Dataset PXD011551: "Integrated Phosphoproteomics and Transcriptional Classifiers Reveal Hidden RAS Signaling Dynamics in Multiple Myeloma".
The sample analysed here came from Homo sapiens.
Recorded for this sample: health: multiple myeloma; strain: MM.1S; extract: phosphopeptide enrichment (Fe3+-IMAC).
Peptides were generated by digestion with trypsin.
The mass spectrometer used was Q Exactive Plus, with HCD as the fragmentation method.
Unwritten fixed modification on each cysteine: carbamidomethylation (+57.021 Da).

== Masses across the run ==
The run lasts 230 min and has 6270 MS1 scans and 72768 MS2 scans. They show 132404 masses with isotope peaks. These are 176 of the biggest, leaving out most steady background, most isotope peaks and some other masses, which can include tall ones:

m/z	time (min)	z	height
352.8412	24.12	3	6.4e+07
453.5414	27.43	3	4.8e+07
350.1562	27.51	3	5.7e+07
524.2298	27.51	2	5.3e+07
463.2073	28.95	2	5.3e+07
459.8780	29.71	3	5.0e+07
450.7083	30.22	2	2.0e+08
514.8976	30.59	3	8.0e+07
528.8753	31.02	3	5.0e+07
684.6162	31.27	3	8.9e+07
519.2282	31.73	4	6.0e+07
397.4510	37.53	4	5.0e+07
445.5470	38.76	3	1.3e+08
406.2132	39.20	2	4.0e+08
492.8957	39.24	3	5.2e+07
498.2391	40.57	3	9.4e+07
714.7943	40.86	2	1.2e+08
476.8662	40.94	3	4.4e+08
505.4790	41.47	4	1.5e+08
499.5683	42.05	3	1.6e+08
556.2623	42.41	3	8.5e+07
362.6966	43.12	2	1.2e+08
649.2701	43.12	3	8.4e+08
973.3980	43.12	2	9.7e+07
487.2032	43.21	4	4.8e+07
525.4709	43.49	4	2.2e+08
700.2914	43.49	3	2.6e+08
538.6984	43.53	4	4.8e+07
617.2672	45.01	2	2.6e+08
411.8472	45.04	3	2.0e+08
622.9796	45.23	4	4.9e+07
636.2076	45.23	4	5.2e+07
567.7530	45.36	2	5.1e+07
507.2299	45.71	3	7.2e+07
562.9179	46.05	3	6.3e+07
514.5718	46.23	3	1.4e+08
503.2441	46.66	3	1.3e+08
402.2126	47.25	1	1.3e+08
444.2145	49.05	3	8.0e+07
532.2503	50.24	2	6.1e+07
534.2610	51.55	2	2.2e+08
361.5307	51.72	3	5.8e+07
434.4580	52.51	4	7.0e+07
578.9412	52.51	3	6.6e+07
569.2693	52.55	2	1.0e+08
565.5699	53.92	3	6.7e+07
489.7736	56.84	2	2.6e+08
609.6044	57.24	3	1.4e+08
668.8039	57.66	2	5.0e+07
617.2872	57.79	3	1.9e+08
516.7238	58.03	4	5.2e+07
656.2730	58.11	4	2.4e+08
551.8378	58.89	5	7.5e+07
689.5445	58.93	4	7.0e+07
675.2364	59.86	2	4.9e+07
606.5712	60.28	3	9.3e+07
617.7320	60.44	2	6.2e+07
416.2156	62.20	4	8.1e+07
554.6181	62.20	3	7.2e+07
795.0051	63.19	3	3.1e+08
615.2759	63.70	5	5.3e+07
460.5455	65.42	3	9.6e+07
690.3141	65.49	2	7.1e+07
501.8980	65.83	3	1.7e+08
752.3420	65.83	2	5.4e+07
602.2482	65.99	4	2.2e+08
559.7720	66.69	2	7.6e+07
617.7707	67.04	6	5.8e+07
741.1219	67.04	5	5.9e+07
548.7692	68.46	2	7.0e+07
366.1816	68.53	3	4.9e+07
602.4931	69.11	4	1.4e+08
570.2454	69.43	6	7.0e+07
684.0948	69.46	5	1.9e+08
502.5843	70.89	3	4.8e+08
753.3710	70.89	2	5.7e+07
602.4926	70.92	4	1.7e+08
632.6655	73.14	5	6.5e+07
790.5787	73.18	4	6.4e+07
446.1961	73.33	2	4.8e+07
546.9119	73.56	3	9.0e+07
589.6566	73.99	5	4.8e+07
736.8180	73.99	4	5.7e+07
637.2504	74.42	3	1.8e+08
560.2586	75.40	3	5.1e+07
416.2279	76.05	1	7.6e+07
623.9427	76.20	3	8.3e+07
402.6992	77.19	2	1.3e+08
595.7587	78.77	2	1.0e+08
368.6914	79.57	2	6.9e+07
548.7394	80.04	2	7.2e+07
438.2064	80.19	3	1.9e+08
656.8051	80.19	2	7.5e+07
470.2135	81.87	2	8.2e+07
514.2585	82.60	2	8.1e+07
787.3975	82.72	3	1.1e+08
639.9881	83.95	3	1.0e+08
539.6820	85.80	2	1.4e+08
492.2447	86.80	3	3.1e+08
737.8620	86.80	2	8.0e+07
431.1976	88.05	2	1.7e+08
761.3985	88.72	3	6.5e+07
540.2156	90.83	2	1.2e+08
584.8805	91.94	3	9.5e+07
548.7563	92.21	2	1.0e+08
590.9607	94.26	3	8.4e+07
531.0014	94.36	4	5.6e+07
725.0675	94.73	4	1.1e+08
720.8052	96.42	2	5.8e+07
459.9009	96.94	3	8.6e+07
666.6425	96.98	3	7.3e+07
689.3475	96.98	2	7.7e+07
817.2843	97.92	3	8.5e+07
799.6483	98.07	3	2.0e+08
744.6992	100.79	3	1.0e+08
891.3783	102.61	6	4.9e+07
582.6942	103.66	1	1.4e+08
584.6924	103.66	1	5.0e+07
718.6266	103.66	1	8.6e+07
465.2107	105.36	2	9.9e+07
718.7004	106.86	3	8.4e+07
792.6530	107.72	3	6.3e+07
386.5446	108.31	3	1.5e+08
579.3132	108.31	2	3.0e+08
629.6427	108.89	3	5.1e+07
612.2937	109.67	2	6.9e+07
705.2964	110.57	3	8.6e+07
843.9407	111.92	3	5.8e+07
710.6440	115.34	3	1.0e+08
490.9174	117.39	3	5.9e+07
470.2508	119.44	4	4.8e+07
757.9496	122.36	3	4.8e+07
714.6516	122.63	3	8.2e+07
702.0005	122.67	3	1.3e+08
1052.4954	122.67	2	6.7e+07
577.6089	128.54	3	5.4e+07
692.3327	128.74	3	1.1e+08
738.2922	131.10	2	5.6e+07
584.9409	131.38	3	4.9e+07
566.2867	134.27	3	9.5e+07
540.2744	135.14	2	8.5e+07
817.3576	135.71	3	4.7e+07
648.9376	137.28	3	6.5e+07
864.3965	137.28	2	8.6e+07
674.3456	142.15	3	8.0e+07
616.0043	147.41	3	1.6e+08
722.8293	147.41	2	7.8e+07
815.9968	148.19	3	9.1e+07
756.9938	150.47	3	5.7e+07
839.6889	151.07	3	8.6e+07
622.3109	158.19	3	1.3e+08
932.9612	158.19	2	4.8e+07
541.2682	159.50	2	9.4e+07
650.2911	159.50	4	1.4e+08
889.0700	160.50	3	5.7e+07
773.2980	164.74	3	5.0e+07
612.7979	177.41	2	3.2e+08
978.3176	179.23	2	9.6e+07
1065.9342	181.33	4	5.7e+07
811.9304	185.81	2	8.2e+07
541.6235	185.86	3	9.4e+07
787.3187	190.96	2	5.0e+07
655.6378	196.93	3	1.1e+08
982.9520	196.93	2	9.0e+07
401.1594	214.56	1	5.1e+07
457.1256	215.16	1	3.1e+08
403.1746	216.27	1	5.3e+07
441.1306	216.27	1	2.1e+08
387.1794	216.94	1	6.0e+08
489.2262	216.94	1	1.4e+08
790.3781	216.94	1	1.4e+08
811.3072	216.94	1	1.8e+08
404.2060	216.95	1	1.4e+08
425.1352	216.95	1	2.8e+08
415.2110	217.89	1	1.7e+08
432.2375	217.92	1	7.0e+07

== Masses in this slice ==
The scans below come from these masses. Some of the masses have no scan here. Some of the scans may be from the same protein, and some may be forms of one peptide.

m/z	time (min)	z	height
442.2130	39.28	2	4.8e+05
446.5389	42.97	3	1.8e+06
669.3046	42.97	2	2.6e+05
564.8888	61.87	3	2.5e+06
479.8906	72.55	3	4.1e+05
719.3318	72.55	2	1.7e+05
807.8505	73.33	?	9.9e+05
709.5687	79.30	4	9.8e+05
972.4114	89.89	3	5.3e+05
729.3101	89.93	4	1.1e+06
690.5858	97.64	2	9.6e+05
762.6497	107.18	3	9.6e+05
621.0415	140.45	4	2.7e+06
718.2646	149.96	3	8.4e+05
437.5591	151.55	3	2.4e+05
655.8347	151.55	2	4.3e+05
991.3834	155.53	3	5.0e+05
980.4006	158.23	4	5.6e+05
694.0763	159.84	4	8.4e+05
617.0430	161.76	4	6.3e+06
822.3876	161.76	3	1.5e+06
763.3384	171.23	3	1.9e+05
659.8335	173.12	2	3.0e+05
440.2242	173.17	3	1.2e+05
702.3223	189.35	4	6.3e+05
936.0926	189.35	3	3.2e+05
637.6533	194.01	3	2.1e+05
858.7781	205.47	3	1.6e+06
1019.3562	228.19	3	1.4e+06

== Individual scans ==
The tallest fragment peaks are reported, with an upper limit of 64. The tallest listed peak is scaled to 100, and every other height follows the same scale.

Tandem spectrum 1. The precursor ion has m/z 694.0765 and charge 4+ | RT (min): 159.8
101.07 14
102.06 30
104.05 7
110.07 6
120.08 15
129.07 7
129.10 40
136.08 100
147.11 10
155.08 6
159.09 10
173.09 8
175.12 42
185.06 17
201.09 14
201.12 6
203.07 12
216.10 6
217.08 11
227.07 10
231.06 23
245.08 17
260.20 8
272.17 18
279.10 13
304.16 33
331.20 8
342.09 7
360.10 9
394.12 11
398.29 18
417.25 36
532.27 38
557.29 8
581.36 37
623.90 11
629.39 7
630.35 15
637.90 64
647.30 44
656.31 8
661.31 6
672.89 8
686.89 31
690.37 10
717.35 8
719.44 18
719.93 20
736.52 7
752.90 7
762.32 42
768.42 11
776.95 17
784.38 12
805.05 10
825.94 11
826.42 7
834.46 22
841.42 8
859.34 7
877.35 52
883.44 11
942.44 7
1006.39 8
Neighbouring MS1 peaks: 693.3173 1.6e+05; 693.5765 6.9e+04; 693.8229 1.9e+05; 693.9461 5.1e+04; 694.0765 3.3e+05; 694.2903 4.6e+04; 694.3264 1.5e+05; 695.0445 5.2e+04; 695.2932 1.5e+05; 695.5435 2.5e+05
Peptide call: LKRPLKS(ph)LDGALYDDEDDDDIER at M+2
Est. probability: 98%
Fragment annotation: 101.07 is internal-GA-CO; 102.06 is immonium E; 129.07 is internal-GA; 136.08 is immonium Y; 175.12 is y(1); 203.07 is internal-DD-CO; 217.08 is internal-DE-CO; 227.07 is internal-DE-H2O; 231.06 is internal-DD; 245.08 is internal-DE; 279.10 is internal-YD; 304.16 is y(2); 342.09 is internal-DDE-H2O; 360.10 is internal-DDE; 394.12 is internal-YDD; 398.29 is b(3); 417.25 is y(3); 532.27 is y(4); 581.36 is b(11)-H3PO4++; 630.35 is b(11)++; 637.90 is b(12)-H3PO4++; 647.30 is y(5); 686.89 is b(12)++; 719.44 is b(13)-H3PO4++; 719.93 is b(13)-H3PO4++ isotope; 736.52 is b(6); 762.32 is y(6); 768.42 is b(13)++; 776.95 is b(14)-H3PO4++; 825.94 is b(14)++; 834.46 is b(15)-H3PO4++; 859.34 is y(7)-H2O; 877.35 is y(7); 883.44 is b(15)++; 1006.39 is y(8)

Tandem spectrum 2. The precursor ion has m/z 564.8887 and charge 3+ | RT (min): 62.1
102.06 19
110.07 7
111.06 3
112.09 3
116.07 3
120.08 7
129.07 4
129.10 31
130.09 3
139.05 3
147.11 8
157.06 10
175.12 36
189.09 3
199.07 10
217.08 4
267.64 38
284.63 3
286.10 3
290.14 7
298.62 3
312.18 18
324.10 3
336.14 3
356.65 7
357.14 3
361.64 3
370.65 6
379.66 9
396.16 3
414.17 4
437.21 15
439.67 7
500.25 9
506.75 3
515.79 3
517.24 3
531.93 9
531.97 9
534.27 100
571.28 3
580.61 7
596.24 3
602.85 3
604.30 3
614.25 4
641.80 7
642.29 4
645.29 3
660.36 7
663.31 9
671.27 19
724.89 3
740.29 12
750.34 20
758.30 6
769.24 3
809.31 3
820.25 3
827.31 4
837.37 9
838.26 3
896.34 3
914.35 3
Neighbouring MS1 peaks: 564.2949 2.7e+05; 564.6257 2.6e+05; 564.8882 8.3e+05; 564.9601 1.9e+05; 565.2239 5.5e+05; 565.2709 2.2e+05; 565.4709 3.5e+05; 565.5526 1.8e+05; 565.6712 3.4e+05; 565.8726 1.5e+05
Peptide call: ERSDS(ph)GGSSSEPFDR
Est. probability: 55%
Lower-ranked matches: ERS(ph)DSGGSSSEPFDR (45%)
These differ only in where the modification sits.
Fragment annotation, assuming the first: 102.06 is a(1); 112.09 is immonium R-NH3; 120.08 is immonium F; 175.12 is y(1); 189.09 is internal-SE-CO; 199.07 is internal-SE-H2O; 217.08 is internal-SE; 267.64 is y(4)++; 290.14 is y(2); 336.14 is b(7)-H3PO4++; 379.66 is b(8)-H3PO4++; 437.21 is y(3); 517.24 is y(4)-NH3; 534.27 is y(4); 614.25 is b(6)-H3PO4; 645.29 is y(5)-H2O; 663.31 is y(5); 671.27 is b(7)-H3PO4; 750.34 is y(6); 758.30 is b(8)-H3PO4; 769.24 is b(7); 837.37 is y(7); 838.26 is b(8)-H2O

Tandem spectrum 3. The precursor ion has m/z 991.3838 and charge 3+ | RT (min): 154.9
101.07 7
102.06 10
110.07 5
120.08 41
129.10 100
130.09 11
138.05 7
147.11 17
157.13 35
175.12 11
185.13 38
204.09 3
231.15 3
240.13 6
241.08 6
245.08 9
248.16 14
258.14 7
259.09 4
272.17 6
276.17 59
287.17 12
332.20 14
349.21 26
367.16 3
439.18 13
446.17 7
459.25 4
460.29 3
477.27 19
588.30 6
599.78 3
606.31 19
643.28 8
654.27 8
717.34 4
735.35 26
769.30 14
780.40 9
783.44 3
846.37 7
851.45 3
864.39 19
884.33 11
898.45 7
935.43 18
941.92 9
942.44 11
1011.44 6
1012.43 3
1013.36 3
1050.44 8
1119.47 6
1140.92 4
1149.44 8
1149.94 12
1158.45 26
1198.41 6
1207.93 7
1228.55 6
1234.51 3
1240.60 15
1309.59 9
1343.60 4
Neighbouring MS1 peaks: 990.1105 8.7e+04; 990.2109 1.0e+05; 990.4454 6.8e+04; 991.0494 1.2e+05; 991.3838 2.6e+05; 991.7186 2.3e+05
Peptide call: unknown

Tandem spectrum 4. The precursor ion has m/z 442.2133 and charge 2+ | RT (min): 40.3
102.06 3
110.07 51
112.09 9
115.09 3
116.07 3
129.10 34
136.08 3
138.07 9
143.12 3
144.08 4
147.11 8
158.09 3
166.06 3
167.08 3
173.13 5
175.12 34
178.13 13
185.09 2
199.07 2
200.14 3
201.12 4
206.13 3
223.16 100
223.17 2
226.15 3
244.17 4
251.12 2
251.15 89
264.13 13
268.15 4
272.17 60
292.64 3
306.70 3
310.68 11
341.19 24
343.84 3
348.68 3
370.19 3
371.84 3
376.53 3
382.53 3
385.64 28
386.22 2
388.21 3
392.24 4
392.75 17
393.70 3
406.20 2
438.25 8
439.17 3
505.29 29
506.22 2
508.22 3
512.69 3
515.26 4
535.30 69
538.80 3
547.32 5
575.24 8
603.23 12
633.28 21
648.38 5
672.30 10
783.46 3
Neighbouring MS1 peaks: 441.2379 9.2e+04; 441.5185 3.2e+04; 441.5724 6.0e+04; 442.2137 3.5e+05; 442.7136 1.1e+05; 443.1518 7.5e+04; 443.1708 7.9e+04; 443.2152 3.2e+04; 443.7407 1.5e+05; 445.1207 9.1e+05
Peptide call: HLPPS(ph)PR
Est. probability: 99%
Fragment annotation: 110.07 is immonium H; 112.09 is immonium R-NH3; 158.09 is y(1)-NH3; 175.12 is y(1); 223.16 is a(2); 251.15 is b(2); 268.15 is y(5)-H3PO4++; 272.17 is y(2); 341.19 is y(3)-H3PO4; 438.25 is y(4)-H3PO4; 439.17 is y(3); 535.30 is y(5)-H3PO4; 633.28 is y(5); 648.38 is y(6)-H3PO4

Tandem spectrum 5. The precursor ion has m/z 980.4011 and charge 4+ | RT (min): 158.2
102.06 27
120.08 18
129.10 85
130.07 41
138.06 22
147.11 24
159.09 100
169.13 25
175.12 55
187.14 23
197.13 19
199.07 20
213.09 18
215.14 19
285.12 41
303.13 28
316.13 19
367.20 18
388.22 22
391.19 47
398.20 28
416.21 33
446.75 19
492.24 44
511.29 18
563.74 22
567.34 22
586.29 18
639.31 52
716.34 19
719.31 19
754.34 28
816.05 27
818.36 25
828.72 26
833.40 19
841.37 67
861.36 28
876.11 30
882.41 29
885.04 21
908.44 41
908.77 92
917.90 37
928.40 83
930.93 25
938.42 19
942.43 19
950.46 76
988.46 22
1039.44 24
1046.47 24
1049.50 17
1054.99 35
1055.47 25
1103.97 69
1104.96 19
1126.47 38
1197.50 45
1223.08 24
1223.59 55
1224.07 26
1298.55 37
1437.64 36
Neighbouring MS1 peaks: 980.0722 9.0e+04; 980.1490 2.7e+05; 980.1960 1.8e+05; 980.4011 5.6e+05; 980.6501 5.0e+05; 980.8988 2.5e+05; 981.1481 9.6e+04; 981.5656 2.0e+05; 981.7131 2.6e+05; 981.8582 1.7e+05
Peptide call: RAAAKS(ph)PDLSNQNSDQANEEWETAS(ph)ESSDFTSER at M+1
Est. probability: 90%
Fragment annotation: 102.06 is immonium E; 120.08 is immonium F; 159.09 is immonium W; 175.12 is y(1); 213.09 is internal-PD; 316.13 is internal-EW; 391.19 is y(3); 446.75 is b(9)-H3PO4++; 492.24 is y(4); 563.74 is y(10)-H3PO4++; 567.34 is b(6)-H3PO4; 639.31 is y(5); 754.34 is y(6); 818.36 is b(15)++; 833.40 is b(16)-H3PO4++; 841.37 is y(7); 917.90 is b(17)++; 928.40 is y(8); 1039.44 is b(19)++; 1054.99 is b(20)-H3PO4++; 1103.97 is b(20)++; 1126.47 is y(10)-H3PO4; 1197.50 is y(11)-H3PO4; 1298.55 is y(12)-H3PO4

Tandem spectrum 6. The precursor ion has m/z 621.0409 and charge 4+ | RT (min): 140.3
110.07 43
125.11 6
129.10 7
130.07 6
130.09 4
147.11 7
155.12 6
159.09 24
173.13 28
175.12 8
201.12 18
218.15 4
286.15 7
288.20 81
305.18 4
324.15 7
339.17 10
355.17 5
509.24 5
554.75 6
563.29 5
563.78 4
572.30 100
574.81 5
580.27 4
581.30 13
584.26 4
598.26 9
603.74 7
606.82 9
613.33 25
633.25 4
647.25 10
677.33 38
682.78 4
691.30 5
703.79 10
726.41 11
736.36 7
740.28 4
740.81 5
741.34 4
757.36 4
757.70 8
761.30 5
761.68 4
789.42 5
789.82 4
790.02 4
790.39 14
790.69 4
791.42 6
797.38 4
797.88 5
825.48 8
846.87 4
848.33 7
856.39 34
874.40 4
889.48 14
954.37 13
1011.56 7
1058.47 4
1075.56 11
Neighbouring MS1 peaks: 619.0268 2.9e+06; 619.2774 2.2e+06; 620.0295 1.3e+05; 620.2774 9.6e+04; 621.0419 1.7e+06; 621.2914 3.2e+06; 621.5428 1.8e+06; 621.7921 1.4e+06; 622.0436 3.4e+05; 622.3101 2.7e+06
Peptide call: LSSESHHGGS(ph)PIHWVLPAGM(ox)SAK
Est. probability: 70%
Lower-ranked matches: LSSES(ph)HHGGSPIHWVLPAGM(ox)SAK (15%); LSS(ph)ESHHGGSPIHWVLPAGM(ox)SAK (15%)
These differ only in where the modification sits.
Fragment annotation, assuming the first: 110.07 is immonium H; 129.10 is y(1)-H2O; 130.09 is y(1)-NH3; 147.11 is y(1); 159.09 is immonium W; 173.13 is a(2); 201.12 is b(2); 218.15 is y(2); 305.18 is y(3); 339.17 is y(7)++; 509.24 is y(5); 574.81 is y(11)-CH4SO++; 580.27 is y(6); 606.82 is y(11)++; 613.33 is y(7)-CH4SO; 677.33 is y(7); 703.79 is b(13)++; 726.41 is y(8)-CH4SO; 790.02 is y(22)+++; 797.38 is b(15)-H3PO4++; 797.88 is b(15)-H3PO4++ isotope; 825.48 is y(9)-CH4SO; 889.48 is y(9); 1011.56 is y(10)-CH4SO; 1058.47 is b(11)-H3PO4; 1075.56 is y(10)

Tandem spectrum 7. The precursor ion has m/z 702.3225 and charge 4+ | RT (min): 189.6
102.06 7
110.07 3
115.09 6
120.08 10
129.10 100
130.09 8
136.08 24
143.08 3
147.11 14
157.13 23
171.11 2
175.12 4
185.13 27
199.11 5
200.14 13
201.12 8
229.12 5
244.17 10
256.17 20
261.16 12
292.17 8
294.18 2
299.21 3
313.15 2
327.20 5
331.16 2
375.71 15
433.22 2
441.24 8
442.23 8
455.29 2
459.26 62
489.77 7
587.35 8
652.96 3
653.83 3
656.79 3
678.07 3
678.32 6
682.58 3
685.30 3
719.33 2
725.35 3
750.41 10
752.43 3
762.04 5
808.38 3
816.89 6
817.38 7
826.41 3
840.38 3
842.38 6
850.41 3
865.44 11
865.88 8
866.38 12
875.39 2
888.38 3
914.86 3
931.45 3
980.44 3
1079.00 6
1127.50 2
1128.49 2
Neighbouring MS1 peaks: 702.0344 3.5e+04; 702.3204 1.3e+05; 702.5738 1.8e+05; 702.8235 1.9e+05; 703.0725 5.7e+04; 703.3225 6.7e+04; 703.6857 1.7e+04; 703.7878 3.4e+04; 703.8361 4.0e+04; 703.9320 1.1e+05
Peptide call: LAAAKS(ph)LDFFRS(ph)MDDIDYKPTNK
Est. probability: 99%
Fragment annotation: 115.09 is internal-AA-CO; 120.08 is immonium F; 129.10 is y(1)-H2O; 130.09 is y(1)-NH3; 136.08 is immonium Y; 143.08 is internal-AA; 147.11 is y(1); 157.13 is a(2); 171.11 is internal-PT-CO; 185.13 is b(2); 199.11 is internal-PT; 200.14 is internal-AK; 201.12 is internal-LD-CO; 229.12 is internal-LD; 256.17 is b(3); 261.16 is y(2); 292.17 is internal-YK; 294.18 is y(5)++; 299.21 is a(4); 313.15 is internal-PTN; 327.20 is b(4); 375.71 is y(6)++; 433.22 is y(7)++; 441.24 is y(4)-H2O; 442.23 is y(4)-NH3; 455.29 is b(5); 459.26 is y(4); 489.77 is y(8)++; 587.35 is y(5); 652.96 is y(15)+++; 750.41 is y(6); 752.43 is b(8)-H3PO4; 808.38 is b(14)-H3PO4++; 850.41 is b(8); 865.44 is y(7); 865.88 is b(15)-H3PO4++; 866.38 is b(15)-H3PO4++ isotope; 914.86 is b(15)++; 980.44 is b(9)-NH3

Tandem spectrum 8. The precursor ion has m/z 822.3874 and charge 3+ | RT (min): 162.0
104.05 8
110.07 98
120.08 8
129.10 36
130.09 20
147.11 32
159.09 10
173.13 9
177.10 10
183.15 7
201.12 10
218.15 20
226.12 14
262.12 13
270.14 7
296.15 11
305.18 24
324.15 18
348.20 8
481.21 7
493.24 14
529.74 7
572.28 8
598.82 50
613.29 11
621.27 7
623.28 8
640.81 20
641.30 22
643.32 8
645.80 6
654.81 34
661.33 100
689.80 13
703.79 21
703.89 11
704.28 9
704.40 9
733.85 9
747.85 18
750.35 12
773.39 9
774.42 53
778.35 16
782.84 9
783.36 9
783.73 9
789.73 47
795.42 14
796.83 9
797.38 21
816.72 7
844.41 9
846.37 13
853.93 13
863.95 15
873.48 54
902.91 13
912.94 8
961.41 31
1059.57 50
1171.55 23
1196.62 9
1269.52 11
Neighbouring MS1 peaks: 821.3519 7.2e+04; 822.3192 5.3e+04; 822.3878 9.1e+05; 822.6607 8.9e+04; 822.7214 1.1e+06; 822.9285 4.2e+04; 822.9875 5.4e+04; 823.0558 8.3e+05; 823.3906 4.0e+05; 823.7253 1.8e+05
Peptide call: LSSESHHGGS(ph)PIHWVLPAGMSAK
Est. probability: 99%
Fragment annotation: 104.05 is immonium M; 110.07 is immonium H; 129.10 is y(1)-H2O; 130.09 is y(1)-NH3; 147.11 is y(1); 159.09 is immonium W; 173.13 is a(2); 201.12 is b(2); 218.15 is y(2); 226.12 is internal-PAG; 270.14 is b(3)-H2O; 296.15 is internal-HW-CO; 305.18 is y(3); 324.15 is internal-HW; 348.20 is internal-PIH; 481.21 is b(10)-H3PO4++; 493.24 is y(5); 529.74 is b(11)-H3PO4++; 598.82 is y(11)++; 613.29 is a(6); 623.28 is b(6)-H2O; 641.30 is b(6); 643.32 is y(7)-H2O; 654.81 is b(13)-H3PO4++; 661.33 is y(7); 703.79 is b(13)++; 703.89 is y(13)++; 747.85 is b(14)-H3PO4++; 750.35 is a(7); 774.42 is y(8); 778.35 is b(7); 789.73 is prec-H3PO4+++; 795.42 is y(16)-H3PO4++; 796.83 is b(14)++; 797.38 is b(15)-H3PO4++; 816.72 is prec-NH3+++; 844.41 is y(16)++; 846.37 is b(15)++; 853.93 is b(16)-H3PO4++; 863.95 is y(17)-H3PO4++; 873.48 is y(9); 902.91 is b(16)++; 912.94 is y(17)++; 961.41 is b(10)-H3PO4; 1059.57 is y(10); 1171.55 is b(12)-H3PO4; 1196.62 is y(11); 1269.52 is b(12)

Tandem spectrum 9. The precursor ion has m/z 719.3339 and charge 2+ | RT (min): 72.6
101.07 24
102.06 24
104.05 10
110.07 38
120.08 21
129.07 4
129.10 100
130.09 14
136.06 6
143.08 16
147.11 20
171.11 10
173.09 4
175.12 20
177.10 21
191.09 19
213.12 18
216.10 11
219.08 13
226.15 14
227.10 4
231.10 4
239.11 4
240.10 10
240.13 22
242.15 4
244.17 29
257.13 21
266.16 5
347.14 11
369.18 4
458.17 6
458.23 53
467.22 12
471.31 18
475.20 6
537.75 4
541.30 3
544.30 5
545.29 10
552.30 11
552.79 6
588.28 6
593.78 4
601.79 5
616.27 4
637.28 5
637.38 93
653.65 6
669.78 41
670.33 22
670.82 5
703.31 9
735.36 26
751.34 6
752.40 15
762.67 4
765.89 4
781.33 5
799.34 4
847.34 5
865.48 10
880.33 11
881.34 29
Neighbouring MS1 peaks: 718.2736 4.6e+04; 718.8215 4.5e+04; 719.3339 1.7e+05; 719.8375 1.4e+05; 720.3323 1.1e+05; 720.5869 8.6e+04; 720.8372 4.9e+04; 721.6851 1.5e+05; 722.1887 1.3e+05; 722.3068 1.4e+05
Peptide call: SMQQLDPS(ph)PARK
Est. probability: 99%
Fragment annotation: 101.07 is immonium Q; 104.05 is immonium M; 129.10 is y(1)-H2O; 130.09 is y(1)-NH3; 147.11 is y(1); 191.09 is a(2); 219.08 is b(2); 347.14 is b(3); 458.17 is b(4)-NH3; 471.31 is y(4); 475.20 is b(4); 537.75 is y(9)-NH3++; 588.28 is b(5); 601.79 is y(10)-NH3++; 637.28 is b(11)-H2O++; 637.38 is y(6)-H3PO4; 703.31 is b(6); 735.36 is y(6); 752.40 is y(7)-H3PO4; 865.48 is y(8)-H3PO4

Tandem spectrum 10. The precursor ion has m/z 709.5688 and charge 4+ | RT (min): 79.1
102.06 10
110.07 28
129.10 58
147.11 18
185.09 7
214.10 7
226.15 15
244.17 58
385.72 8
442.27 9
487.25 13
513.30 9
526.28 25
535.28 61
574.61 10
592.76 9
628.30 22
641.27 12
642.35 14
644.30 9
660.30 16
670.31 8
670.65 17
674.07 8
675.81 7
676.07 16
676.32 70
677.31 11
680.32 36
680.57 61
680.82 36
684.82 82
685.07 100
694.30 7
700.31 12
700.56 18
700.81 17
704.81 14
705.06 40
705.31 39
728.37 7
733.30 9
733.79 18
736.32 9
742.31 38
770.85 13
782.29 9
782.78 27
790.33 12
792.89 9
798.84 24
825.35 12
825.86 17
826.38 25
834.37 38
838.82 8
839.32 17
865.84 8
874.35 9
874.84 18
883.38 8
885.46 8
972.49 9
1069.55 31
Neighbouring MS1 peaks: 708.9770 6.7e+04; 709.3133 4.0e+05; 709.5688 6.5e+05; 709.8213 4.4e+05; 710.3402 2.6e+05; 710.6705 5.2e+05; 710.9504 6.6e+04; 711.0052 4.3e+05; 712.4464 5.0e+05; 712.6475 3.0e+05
Peptide call: QRGS(ph)ETGSETHESDLAPSDKEAPTPK at M+1
Est. probability: 35%
Lower-ranked matches: QRGSETGS(ph)ETHESDLAPSDKEAPTPK at M+1 (30%); QRGSET(ph)GSETHESDLAPSDKEAPTPK at M+1 (20%); QRGSETGSET(ph)HESDLAPSDKEAPTPK at M+1 (15%)
These differ only in where the modification sits.
Fragment annotation, assuming the first: 102.06 is immonium E; 110.07 is immonium H; 129.10 is y(1)-H2O; 147.11 is y(1); 185.09 is internal-PS; 226.15 is y(2)-H2O; 244.17 is y(2); 385.72 is y(7)++; 442.27 is y(4); 513.30 is y(5); 526.28 is y(10)-H2O++; 535.28 is y(10)++; 574.61 is y(16)+++; 641.27 is b(12)-H3PO4++; 642.35 is y(6); 680.32 is y(19)+++; 684.82 is prec-H3PO4++++; 685.07 is prec-H3PO4++++ isotope; 704.81 is prec-H2O++++; 705.06 is prec-NH3++++; 705.31 is prec-NH3++++ isotope; 728.37 is y(14)++; 733.79 is b(13)++; 742.31 is b(14)-H3PO4++; 782.29 is b(14)-H2O++; 782.78 is b(14)-NH3++; 792.89 is y(15)++; 798.84 is b(15)-H3PO4++; 834.37 is b(16)-H3PO4++; 838.82 is b(15)-H2O++; 839.32 is b(15)-NH3++; 874.35 is b(16)-H2O++; 874.84 is b(16)-NH3++; 885.46 is y(8); 972.49 is y(9); 1069.55 is y(10)

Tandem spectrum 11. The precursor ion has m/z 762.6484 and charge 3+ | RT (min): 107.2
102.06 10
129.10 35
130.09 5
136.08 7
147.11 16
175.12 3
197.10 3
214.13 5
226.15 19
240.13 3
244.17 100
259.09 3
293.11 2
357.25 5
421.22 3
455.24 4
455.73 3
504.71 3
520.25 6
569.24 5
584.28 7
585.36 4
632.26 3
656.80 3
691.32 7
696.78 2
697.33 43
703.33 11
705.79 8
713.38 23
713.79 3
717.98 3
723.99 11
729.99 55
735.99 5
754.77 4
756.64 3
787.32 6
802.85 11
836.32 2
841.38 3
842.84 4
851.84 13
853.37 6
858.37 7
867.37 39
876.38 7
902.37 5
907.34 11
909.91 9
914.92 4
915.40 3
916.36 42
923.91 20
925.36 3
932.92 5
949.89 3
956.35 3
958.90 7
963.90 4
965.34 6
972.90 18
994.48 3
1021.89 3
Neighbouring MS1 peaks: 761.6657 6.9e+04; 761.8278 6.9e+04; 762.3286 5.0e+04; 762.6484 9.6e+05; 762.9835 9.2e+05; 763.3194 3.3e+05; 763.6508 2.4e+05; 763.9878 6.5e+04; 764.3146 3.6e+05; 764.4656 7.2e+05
Peptide call: GRTAS(ph)ETRS(ph)EGSEYEEIPK
Est. probability: 45%
Lower-ranked matches: GRT(ph)ASETRS(ph)EGSEYEEIPK (45%); GRTASET(ph)RS(ph)EGSEYEEIPK (10%)
These differ only in where the modification sits.
Fragment annotation, assuming the first: 102.06 is immonium E; 129.10 is y(1)-H2O; 130.09 is y(1)-NH3; 136.08 is immonium Y; 147.11 is y(1); 197.10 is b(2)-NH3; 214.13 is b(2); 226.15 is y(2)-H2O; 244.17 is y(2); 259.09 is internal-EE; 293.11 is internal-EY; 357.25 is y(3); 421.22 is b(8)-H3PO4++; 455.24 is b(5)-H3PO4; 504.71 is b(9)-H3PO4++; 569.24 is b(10)-H3PO4++; 584.28 is b(6)-H3PO4; 703.33 is y(12)-H3PO4++; 705.79 is b(13)-H3PO4++; 729.99 is prec-H3PO4+++; 754.77 is b(13)++; 756.64 is prec-H2O+++; 787.32 is b(14)-H3PO4++; 802.85 is y(13)++; 836.32 is b(14)++; 851.84 is b(15)-H3PO4++; 858.37 is y(14)-H2O++; 867.37 is y(14)++; 916.36 is b(16)-H3PO4++; 956.35 is b(16)-H2O++; 965.34 is b(16)++; 972.90 is b(17)-H3PO4++; 994.48 is y(8); 1021.89 is b(17)++

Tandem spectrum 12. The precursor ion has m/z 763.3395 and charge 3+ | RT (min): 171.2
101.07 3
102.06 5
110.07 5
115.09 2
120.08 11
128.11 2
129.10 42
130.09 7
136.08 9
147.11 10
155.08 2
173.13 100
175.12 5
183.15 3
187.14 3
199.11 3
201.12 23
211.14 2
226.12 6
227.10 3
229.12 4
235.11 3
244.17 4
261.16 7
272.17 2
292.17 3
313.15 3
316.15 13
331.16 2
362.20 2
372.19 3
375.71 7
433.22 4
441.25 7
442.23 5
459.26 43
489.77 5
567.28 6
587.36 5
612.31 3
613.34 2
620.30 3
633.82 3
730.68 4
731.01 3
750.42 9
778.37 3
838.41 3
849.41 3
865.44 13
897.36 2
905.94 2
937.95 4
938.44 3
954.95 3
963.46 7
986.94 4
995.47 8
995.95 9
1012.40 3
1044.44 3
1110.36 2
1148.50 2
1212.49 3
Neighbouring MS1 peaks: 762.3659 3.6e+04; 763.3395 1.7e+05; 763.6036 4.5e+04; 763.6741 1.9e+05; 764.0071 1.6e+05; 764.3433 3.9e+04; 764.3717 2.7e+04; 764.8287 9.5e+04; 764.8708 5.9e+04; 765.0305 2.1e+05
Compared with scan 7, the neutral mass is about 518.26 Da lighter. Recurring here: that scan's y(2), y(4), y(5), y(6), y(6)++, y(7), y(7)++ and y(8)++.
Peptide call: SLDFFRS(ph)M(ox)DDIDYKPTNK
Est. probability: 99%
Fragment annotation: 120.08 is immonium F; 129.10 is y(1)-H2O; 130.09 is y(1)-NH3; 136.08 is immonium Y; 147.11 is y(1); 173.13 is a(2); 199.11 is internal-PT; 201.12 is b(2); 229.12 is internal-LD; 261.16 is y(2); 292.17 is internal-YK; 313.15 is internal-PTN; 316.15 is b(3); 362.20 is y(3); 375.71 is y(6)++; 433.22 is y(7)++; 441.25 is y(4)-H2O; 442.23 is y(4)-NH3; 459.26 is y(4); 489.77 is y(8)++; 587.36 is y(5); 730.68 is prec-H3PO4+++; 750.42 is y(6); 865.44 is y(7); 937.95 is y(15)-H3PO4++; 1044.44 is y(16)++; 1212.49 is b(10)-H3PO4

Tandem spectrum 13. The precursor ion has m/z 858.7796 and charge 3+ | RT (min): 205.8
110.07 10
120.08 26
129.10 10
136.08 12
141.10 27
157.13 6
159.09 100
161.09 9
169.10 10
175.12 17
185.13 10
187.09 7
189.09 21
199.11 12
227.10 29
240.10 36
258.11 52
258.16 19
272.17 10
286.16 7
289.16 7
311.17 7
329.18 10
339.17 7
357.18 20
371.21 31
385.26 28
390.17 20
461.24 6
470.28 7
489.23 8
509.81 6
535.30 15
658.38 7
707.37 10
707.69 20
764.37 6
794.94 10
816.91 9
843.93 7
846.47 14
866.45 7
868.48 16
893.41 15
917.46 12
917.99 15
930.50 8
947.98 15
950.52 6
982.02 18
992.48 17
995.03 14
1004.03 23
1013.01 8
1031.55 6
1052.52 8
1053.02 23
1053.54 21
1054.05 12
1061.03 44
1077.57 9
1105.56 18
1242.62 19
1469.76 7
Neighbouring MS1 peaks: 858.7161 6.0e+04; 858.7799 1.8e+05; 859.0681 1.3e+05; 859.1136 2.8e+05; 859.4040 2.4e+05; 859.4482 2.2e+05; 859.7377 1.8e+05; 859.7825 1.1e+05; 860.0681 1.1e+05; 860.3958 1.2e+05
Peptide call: LAWVGDVFTATPAEPRPLTS(ph)PLR
Est. probability: 80%
Lower-ranked matches: LAWVGDVFTATPAEPRPLT(ph)SPLR (10%)
These differ only in where the modification sits.
Fragment annotation, assuming the first: 120.08 is immonium F; 157.13 is a(2); 159.09 is immonium W; 175.12 is y(1); 185.13 is b(2); 371.21 is b(3); 385.26 is y(3); 470.28 is b(4); 509.81 is y(9)-H3PO4++; 658.38 is y(12)-H3PO4++; 707.37 is y(12)++; 794.94 is y(15)-H3PO4++; 843.93 is y(15)++; 868.48 is y(16)-H3PO4++; 917.46 is y(16)++; 1004.03 is y(19)-H3PO4++; 1053.02 is y(19)++

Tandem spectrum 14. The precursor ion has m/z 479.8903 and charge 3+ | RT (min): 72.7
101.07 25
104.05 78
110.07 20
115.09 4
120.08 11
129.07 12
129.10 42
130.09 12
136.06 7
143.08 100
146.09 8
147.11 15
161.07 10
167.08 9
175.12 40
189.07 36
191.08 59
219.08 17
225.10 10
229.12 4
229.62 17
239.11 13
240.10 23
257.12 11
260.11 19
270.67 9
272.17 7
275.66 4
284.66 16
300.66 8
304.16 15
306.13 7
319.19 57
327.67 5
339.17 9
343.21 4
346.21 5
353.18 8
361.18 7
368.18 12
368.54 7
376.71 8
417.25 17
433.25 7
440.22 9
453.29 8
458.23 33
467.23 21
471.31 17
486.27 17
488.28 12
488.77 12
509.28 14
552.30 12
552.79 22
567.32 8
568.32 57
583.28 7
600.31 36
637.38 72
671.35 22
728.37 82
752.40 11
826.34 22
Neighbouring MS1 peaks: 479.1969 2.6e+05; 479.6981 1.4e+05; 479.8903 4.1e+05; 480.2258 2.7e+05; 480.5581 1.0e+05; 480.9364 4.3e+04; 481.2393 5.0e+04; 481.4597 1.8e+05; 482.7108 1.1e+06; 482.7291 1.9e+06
The same neutral mass as scan 9, at another charge and at about the same time. The peaks in common include that scan's b(2), y(1) and y(4).
Peptide call: SMQQLDPS(ph)PARK
Est. probability: 99%
Fragment annotation: 101.07 is immonium Q; 104.05 is immonium M; 129.10 is y(1)-H2O; 130.09 is y(1)-NH3; 147.11 is y(1); 191.08 is a(2); 219.08 is b(2); 270.67 is y(5)-H3PO4++; 319.19 is y(6)-H3PO4++; 368.18 is y(6)++; 376.71 is y(7)-H3PO4++; 433.25 is y(8)-H3PO4++; 453.29 is y(4)-H2O; 471.31 is y(4); 637.38 is y(6)-H3PO4; 752.40 is y(7)-H3PO4

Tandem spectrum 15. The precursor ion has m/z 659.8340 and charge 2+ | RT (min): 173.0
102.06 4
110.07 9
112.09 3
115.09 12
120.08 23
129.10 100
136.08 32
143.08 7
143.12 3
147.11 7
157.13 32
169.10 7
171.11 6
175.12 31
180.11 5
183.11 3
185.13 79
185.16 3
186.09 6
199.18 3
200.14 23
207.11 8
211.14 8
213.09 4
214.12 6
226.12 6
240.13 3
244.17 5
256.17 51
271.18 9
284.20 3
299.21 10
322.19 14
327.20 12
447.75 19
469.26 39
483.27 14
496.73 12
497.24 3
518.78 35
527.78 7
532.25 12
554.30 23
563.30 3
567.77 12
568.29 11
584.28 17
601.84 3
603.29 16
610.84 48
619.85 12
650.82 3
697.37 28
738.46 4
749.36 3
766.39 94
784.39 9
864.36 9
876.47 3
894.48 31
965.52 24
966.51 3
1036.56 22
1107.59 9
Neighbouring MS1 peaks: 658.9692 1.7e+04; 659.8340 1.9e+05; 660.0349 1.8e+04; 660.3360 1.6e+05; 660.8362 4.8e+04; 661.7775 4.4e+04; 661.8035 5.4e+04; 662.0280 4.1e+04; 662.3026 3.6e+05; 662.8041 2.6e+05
Against scan 7, this peptide measures about 1487.61 Da lighter. Recurring here: scan 7's b(2), b(3) and b(4).
Peptide call: LAAAKS(ph)LDFFR
Est. probability: 99%
Fragment annotation: 112.09 is immonium R-NH3; 115.09 is internal-AA-CO; 120.08 is immonium F; 143.08 is internal-AA; 157.13 is a(2); 175.12 is y(1); 185.13 is b(2); 200.14 is internal-AK; 214.12 is internal-AAA; 256.17 is b(3); 271.18 is internal-AAK; 299.21 is a(4); 322.19 is y(2); 327.20 is b(4); 447.75 is y(7)-H3PO4++; 469.26 is y(3); 483.27 is y(8)-H3PO4++; 496.73 is y(7)++; 518.78 is y(9)-H3PO4++; 532.25 is y(8)++; 554.30 is y(10)-H3PO4++; 567.77 is y(9)++; 584.28 is y(4); 603.29 is y(10)++; 610.84 is prec-H3PO4++; 650.82 is prec-H2O++; 697.37 is y(5); 766.39 is y(6)-H3PO4; 864.36 is y(6); 894.48 is y(7)-H3PO4; 965.52 is y(8)-H3PO4; 1036.56 is y(9)-H3PO4; 1107.59 is y(10)-H3PO4

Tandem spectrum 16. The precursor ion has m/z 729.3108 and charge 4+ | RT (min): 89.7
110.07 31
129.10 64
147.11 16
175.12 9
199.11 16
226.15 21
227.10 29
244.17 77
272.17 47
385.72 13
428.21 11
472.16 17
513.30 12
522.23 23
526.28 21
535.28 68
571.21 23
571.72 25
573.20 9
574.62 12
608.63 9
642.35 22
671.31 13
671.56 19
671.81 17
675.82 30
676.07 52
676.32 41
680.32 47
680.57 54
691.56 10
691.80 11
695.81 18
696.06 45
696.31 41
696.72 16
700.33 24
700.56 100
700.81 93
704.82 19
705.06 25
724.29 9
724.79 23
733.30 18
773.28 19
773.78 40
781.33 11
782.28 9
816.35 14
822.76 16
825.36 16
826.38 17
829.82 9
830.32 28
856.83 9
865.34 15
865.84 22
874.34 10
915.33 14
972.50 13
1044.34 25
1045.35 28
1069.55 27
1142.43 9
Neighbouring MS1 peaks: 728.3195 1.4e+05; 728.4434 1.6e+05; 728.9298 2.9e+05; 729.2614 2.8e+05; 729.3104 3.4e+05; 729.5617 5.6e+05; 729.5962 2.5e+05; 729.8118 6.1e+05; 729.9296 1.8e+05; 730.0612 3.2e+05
Peptide call: QRGS(ph)ETGS(ph)ETHESDLAPSDKEAPTPK
Est. probability: 15%
Lower-ranked matches: QRGSETGS(ph)ETHES(ph)DLAPSDKEAPTPK (10%); QRGS(ph)ETGSETHES(ph)DLAPSDKEAPTPK (10%); QRGS(ph)ET(ph)GSETHESDLAPSDKEAPTPK (10%); none of these (55%)
These differ only in where the modification sits.
Fragment annotation, assuming the first: 110.07 is immonium H; 129.10 is y(1)-H2O; 147.11 is y(1); 226.15 is y(2)-H2O; 244.17 is y(2); 385.72 is y(7)++; 428.21 is internal-PSDK; 513.30 is y(5); 526.28 is y(10)-H2O++; 535.28 is y(10)++; 574.62 is y(16)+++; 642.35 is y(6); 704.82 is prec-H3PO4++++; 705.06 is prec-H3PO4++++ isotope; 782.28 is b(14)-H3PO4++; 822.76 is b(14)-NH3++; 874.34 is b(16)-H3PO4++; 972.50 is y(9); 1069.55 is y(10)

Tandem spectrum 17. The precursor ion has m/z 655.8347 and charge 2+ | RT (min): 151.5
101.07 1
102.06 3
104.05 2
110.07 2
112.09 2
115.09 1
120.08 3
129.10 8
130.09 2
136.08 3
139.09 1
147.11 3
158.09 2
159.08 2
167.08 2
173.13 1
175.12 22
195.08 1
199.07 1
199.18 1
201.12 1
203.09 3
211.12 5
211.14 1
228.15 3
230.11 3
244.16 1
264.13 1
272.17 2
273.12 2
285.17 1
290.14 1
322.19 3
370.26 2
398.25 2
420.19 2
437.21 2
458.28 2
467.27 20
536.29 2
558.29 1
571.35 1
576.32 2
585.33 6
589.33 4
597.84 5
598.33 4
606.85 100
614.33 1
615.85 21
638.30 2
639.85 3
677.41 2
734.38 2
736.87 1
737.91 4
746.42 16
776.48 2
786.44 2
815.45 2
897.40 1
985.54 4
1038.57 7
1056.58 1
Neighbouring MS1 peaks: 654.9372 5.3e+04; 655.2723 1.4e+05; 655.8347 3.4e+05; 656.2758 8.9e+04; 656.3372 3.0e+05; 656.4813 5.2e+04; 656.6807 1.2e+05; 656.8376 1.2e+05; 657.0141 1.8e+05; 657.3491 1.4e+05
Peptide call: ARGIS(ph)PIVFDR
Est. probability: 99%
Fragment annotation: 112.09 is immonium R-NH3; 120.08 is immonium F; 158.09 is y(1)-NH3; 175.12 is y(1); 211.12 is b(2)-NH3; 211.14 is internal-PI; 228.15 is b(2); 273.12 is y(2)-NH3; 285.17 is b(3); 290.14 is y(2); 370.26 is a(4); 398.25 is b(4); 420.19 is y(3)-NH3; 437.21 is y(3); 467.27 is b(5)-H3PO4; 536.29 is y(4); 606.85 is prec-H3PO4++; 677.41 is b(7)-H3PO4; 746.42 is y(6); 776.48 is b(8)-H3PO4; 815.45 is y(7)-H3PO4; 985.54 is y(9)-H3PO4; 1038.57 is b(10)-H3PO4

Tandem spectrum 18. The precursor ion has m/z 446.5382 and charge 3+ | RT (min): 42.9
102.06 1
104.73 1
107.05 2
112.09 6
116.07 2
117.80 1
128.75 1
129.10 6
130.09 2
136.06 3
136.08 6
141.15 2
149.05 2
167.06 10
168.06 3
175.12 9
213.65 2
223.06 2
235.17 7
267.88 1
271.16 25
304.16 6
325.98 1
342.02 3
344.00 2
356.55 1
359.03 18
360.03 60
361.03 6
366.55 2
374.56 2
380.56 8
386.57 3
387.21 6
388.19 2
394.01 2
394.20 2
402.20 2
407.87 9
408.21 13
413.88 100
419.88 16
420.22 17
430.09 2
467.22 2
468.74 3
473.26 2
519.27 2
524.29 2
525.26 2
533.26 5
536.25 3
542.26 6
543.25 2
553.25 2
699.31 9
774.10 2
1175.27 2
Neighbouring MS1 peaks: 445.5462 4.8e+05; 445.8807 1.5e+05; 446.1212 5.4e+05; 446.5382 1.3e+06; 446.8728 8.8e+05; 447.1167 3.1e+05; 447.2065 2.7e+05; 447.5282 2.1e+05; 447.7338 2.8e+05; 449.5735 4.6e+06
Peptide call: LRRDYS(ph)YER
Est. probability: 99%
Fragment annotation: 102.06 is immonium E; 112.09 is immonium R-NH3; 136.08 is immonium Y; 175.12 is y(1); 213.65 is b(3)++; 271.16 is b(4)++; 304.16 is y(2); 387.21 is b(6)-H3PO4++; 413.88 is prec-H3PO4+++; 467.22 is y(3); 468.74 is b(7)-H3PO4++; 524.29 is b(4)-NH3; 533.26 is b(8)-H3PO4++; 536.25 is y(4)-H3PO4; 699.31 is y(5)-H3PO4

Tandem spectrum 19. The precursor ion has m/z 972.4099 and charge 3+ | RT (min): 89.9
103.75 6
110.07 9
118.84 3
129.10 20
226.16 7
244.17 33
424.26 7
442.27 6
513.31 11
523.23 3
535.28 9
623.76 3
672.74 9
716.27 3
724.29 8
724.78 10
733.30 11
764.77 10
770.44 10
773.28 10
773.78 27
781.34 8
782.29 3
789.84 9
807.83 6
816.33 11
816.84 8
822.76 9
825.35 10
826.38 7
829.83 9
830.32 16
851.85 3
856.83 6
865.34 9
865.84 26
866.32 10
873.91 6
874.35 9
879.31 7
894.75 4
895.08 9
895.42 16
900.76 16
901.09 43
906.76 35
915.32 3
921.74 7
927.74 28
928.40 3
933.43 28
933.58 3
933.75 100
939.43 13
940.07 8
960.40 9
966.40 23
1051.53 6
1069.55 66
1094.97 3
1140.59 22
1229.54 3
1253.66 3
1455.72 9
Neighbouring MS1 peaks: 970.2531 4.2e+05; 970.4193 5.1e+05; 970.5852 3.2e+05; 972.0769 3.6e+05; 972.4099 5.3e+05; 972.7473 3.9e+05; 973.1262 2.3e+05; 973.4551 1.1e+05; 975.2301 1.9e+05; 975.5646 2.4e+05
Peptide call: QRGS(ph)ETGS(ph)ETHESDLAPSDKEAPTPK at M+1
Est. probability: 15%
Lower-ranked matches: QRGS(ph)ETGSET(ph)HESDLAPSDKEAPTPK at M+1 (15%); QRGS(ph)ETGSETHES(ph)DLAPSDKEAPTPK at M+1 (15%); QRGS(ph)ET(ph)GSETHESDLAPSDKEAPTPK at M+1 (10%); none of these (45%)
These differ only in where the modification sits.
Fragment annotation, assuming the first: 110.07 is immonium H; 129.10 is y(1)-H2O; 226.16 is y(2)-H2O; 244.17 is y(2); 424.26 is y(4)-H2O; 442.27 is y(4); 513.31 is y(5); 535.28 is y(10)++; 724.78 is b(13)-H3PO4++; 764.77 is b(13)-H2O++; 770.44 is y(7); 773.78 is b(13)++; 782.29 is b(14)-H3PO4++; 822.76 is b(14)-NH3++; 874.35 is b(16)-H3PO4++; 879.31 is b(15)-NH3++; 939.43 is prec-H3PO4+++; 966.40 is prec-NH3+++; 1051.53 is y(10)-H2O; 1069.55 is y(10); 1140.59 is y(11); 1253.66 is y(12); 1455.72 is y(14)

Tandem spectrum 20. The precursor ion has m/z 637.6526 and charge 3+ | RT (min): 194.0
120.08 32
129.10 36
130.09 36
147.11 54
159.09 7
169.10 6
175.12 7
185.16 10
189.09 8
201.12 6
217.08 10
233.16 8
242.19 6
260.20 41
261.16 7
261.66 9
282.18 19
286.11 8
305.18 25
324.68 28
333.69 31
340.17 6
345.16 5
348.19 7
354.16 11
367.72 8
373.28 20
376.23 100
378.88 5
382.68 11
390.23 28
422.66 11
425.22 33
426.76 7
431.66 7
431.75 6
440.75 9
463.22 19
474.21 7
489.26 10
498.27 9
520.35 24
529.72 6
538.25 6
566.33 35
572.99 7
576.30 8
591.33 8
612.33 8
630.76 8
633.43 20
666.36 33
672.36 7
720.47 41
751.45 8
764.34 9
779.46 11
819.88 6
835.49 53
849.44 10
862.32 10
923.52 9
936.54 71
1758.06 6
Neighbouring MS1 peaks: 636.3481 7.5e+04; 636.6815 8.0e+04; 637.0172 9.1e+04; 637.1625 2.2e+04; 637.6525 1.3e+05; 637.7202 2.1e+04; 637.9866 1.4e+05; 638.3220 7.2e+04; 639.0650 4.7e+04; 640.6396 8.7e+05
Peptide call: KRVS(ph)S(ph)SGLTDSLFILK
Est. probability: 35%
Lower-ranked matches: KRVSS(ph)S(ph)GLTDSLFILK (35%); KRVS(ph)SS(ph)GLTDSLFILK (30%)
These differ only in where the modification sits.
Fragment annotation, assuming the first: 120.08 is immonium F; 129.10 is y(1)-H2O; 130.09 is y(1)-NH3; 147.11 is y(1); 189.09 is internal-TD-CO; 201.12 is internal-SL; 217.08 is internal-TD; 233.16 is internal-LF-CO; 242.19 is y(2)-H2O; 260.20 is y(2); 261.16 is internal-LF; 348.19 is internal-SLF; 354.16 is b(6)-H3PO4++; 373.28 is y(3); 382.68 is b(7)-H3PO4++; 422.66 is b(7)-H2O++; 431.66 is b(7)++; 463.22 is internal-DSLF; 520.35 is y(4); 529.72 is b(9)-H2O++; 630.76 is b(11)-H2O++; 633.43 is y(5); 720.47 is y(6); 764.34 is y(13)++; 835.49 is y(7); 862.32 is b(7); 936.54 is y(8)

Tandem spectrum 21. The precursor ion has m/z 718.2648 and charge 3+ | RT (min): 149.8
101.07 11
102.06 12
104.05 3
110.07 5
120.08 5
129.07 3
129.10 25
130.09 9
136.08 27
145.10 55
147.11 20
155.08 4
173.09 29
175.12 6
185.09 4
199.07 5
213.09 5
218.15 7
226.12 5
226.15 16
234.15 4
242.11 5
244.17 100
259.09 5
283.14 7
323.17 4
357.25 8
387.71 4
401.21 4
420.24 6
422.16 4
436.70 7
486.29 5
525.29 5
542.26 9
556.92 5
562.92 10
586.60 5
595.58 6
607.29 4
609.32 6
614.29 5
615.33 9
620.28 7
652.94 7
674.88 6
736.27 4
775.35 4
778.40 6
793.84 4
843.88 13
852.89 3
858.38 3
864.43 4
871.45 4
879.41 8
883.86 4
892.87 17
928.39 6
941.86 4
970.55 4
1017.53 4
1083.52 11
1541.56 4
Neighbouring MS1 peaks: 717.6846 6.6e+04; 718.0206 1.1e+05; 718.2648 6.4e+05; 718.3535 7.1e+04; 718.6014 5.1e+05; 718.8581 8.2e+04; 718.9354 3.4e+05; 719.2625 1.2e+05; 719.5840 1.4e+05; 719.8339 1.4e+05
Peptide call: TAS(ph)ETRS(ph)EGS(ph)EYEEIPK
Est. probability: 55%
Lower-ranked matches: TAS(ph)ET(ph)RSEGS(ph)EYEEIPK (25%); TAS(ph)ET(ph)RS(ph)EGSEYEEIPK (15%)
These differ only in where the modification sits.
Fragment annotation, assuming the first: 102.06 is immonium E; 129.10 is y(1)-H2O; 130.09 is y(1)-NH3; 136.08 is immonium Y; 145.10 is a(2); 147.11 is y(1); 155.08 is b(2)-H2O; 173.09 is b(2); 226.15 is y(2)-H2O; 242.11 is b(3)-H3PO4; 244.17 is y(2); 259.09 is internal-EE; 357.25 is y(3); 422.16 is internal-EYE; 486.29 is y(4); 615.33 is y(5); 778.40 is y(6); 793.84 is y(13)-H3PO4++; 941.86 is y(15)-H3PO4++

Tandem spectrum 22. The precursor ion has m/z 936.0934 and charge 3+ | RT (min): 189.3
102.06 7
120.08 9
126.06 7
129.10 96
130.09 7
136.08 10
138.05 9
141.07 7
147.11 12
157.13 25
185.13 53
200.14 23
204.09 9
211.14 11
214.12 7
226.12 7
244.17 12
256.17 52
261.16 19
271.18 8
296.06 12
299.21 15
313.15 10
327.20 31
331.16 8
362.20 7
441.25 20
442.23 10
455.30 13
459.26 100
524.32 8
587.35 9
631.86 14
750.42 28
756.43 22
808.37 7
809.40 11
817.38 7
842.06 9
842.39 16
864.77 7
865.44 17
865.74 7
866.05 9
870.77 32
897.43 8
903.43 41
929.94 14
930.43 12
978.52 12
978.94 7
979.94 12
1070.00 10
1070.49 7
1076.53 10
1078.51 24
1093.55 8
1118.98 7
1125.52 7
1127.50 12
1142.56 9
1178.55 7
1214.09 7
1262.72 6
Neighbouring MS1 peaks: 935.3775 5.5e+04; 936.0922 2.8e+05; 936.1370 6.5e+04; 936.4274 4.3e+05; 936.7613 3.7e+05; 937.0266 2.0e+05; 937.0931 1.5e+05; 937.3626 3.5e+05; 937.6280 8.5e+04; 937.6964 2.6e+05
Same neutral mass as scan 7, at another charge and at about the same time. Shared peaks include that scan's b(4), b(5), y(1), y(2), y(4), y(5), y(6) and y(7).
Peptide call: LAAAKS(ph)LDFFRS(ph)MDDIDYKPTNK
Est. probability: 99%
Fragment annotation: 120.08 is immonium F; 129.10 is y(1)-H2O; 130.09 is y(1)-NH3; 136.08 is immonium Y; 147.11 is y(1); 157.13 is a(2); 185.13 is b(2); 200.14 is internal-AK; 214.12 is internal-AAA; 256.17 is b(3); 261.16 is y(2); 271.18 is internal-AAK; 299.21 is a(4); 313.15 is internal-PTN; 327.20 is b(4); 362.20 is y(3); 441.25 is y(4)-H2O; 442.23 is y(4)-NH3; 455.30 is b(5); 459.26 is y(4); 524.32 is b(6)-H3PO4; 587.35 is y(5); 750.42 is y(6); 808.37 is b(14)-H3PO4++; 865.44 is y(7); 903.43 is prec-H3PO4+++; 929.94 is y(15)-H3PO4++; 978.52 is y(8); 978.94 is y(15)++; 979.94 is b(17)-H3PO4++; 1076.53 is y(9)-NH3; 1093.55 is y(9); 1125.52 is b(19)-H3PO4++

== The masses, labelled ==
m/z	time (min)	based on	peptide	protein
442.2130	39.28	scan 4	HLPPS(ph)PR	DENND1B
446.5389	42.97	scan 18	LRRDYS(ph)YER	PRRC2A
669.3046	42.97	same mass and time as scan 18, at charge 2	LRRDYS(ph)YER	PRRC2A
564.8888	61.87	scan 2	ERSDS(ph)GGSSSEPFDR (site uncertain)	PRRC2A
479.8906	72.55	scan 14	SMQQLDPS(ph)PARK	DSN1
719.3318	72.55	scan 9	SMQQLDPS(ph)PARK	DSN1
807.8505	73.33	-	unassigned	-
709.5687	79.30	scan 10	QRGS(ph)ETGSETHESDLAPSDKEAPTPK at M+1 (site uncertain)	PRRC2A
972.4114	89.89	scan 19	QRGS(ph)ETGS(ph)ETHESDLAPSDKEAPTPK at M+1 (only a guess)	PRRC2A, if the peptide is right
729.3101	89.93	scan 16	QRGS(ph)ETGS(ph)ETHESDLAPSDKEAPTPK (only a guess)	PRRC2A, if the peptide is right
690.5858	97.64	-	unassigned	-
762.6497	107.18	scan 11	GRTAS(ph)ETRS(ph)EGSEYEEIPK (site uncertain)	PRRC2A
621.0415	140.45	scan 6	LSSESHHGGS(ph)PIHWVLPAGM(ox)SAK (site uncertain)	YTHDC1
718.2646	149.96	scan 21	TAS(ph)ETRS(ph)EGS(ph)EYEEIPK (site uncertain)	PRRC2A
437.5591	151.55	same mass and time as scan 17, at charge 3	ARGIS(ph)PIVFDR	YTHDC1
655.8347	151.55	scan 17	ARGIS(ph)PIVFDR	YTHDC1
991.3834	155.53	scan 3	unassigned	-
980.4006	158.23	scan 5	RAAAKS(ph)PDLSNQNSDQANEEWETAS(ph)ESSDFTSER at M+1	PRRC2A
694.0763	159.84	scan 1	LKRPLKS(ph)LDGALYDDEDDDDIER at M+2	DENND1B
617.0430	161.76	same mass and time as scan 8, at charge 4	LSSESHHGGS(ph)PIHWVLPAGMSAK	YTHDC1
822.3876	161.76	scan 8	LSSESHHGGS(ph)PIHWVLPAGMSAK	YTHDC1
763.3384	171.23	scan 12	SLDFFRS(ph)M(ox)DDIDYKPTNK	DENND1B
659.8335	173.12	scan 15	LAAAKS(ph)LDFFR	DENND1B
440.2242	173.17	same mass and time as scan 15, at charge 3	LAAAKS(ph)LDFFR	DENND1B
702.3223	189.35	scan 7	LAAAKS(ph)LDFFRS(ph)MDDIDYKPTNK	DENND1B
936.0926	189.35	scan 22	LAAAKS(ph)LDFFRS(ph)MDDIDYKPTNK	DENND1B
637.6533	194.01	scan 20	KRVS(ph)S(ph)SGLTDSLFILK (site uncertain)	DENND1B
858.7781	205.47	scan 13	LAWVGDVFTATPAEPRPLTS(ph)PLR (site uncertain)	PRRC2A
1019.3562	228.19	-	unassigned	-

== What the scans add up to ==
- Scans 1, 4, 7, 12, 15, 20 and 22: 6 peptides of DENN domain-containing protein 1B (DENND1B, Q6P3S1). These scans cover residues 508-530, 585-607 and 642-664 of its 775 residues.
- Scans 2, 5, 10, 11, 13, 18 and 21: 7 peptides of Protein PRRC2A (PRRC2A, P48634). These scans cover residues 757-771, 789-811, 1009-1017, 1081-1099, 1103-1128 and 1301-1334 of its 2157 residues. Scans 16 and 19 may belong here too.
- Scans 6, 8 and 17: 2 peptides of YTH domain-containing protein 1 (YTHDC1, Q96MU7). These scans cover residues 304-314 and 415-437 of its 727 residues.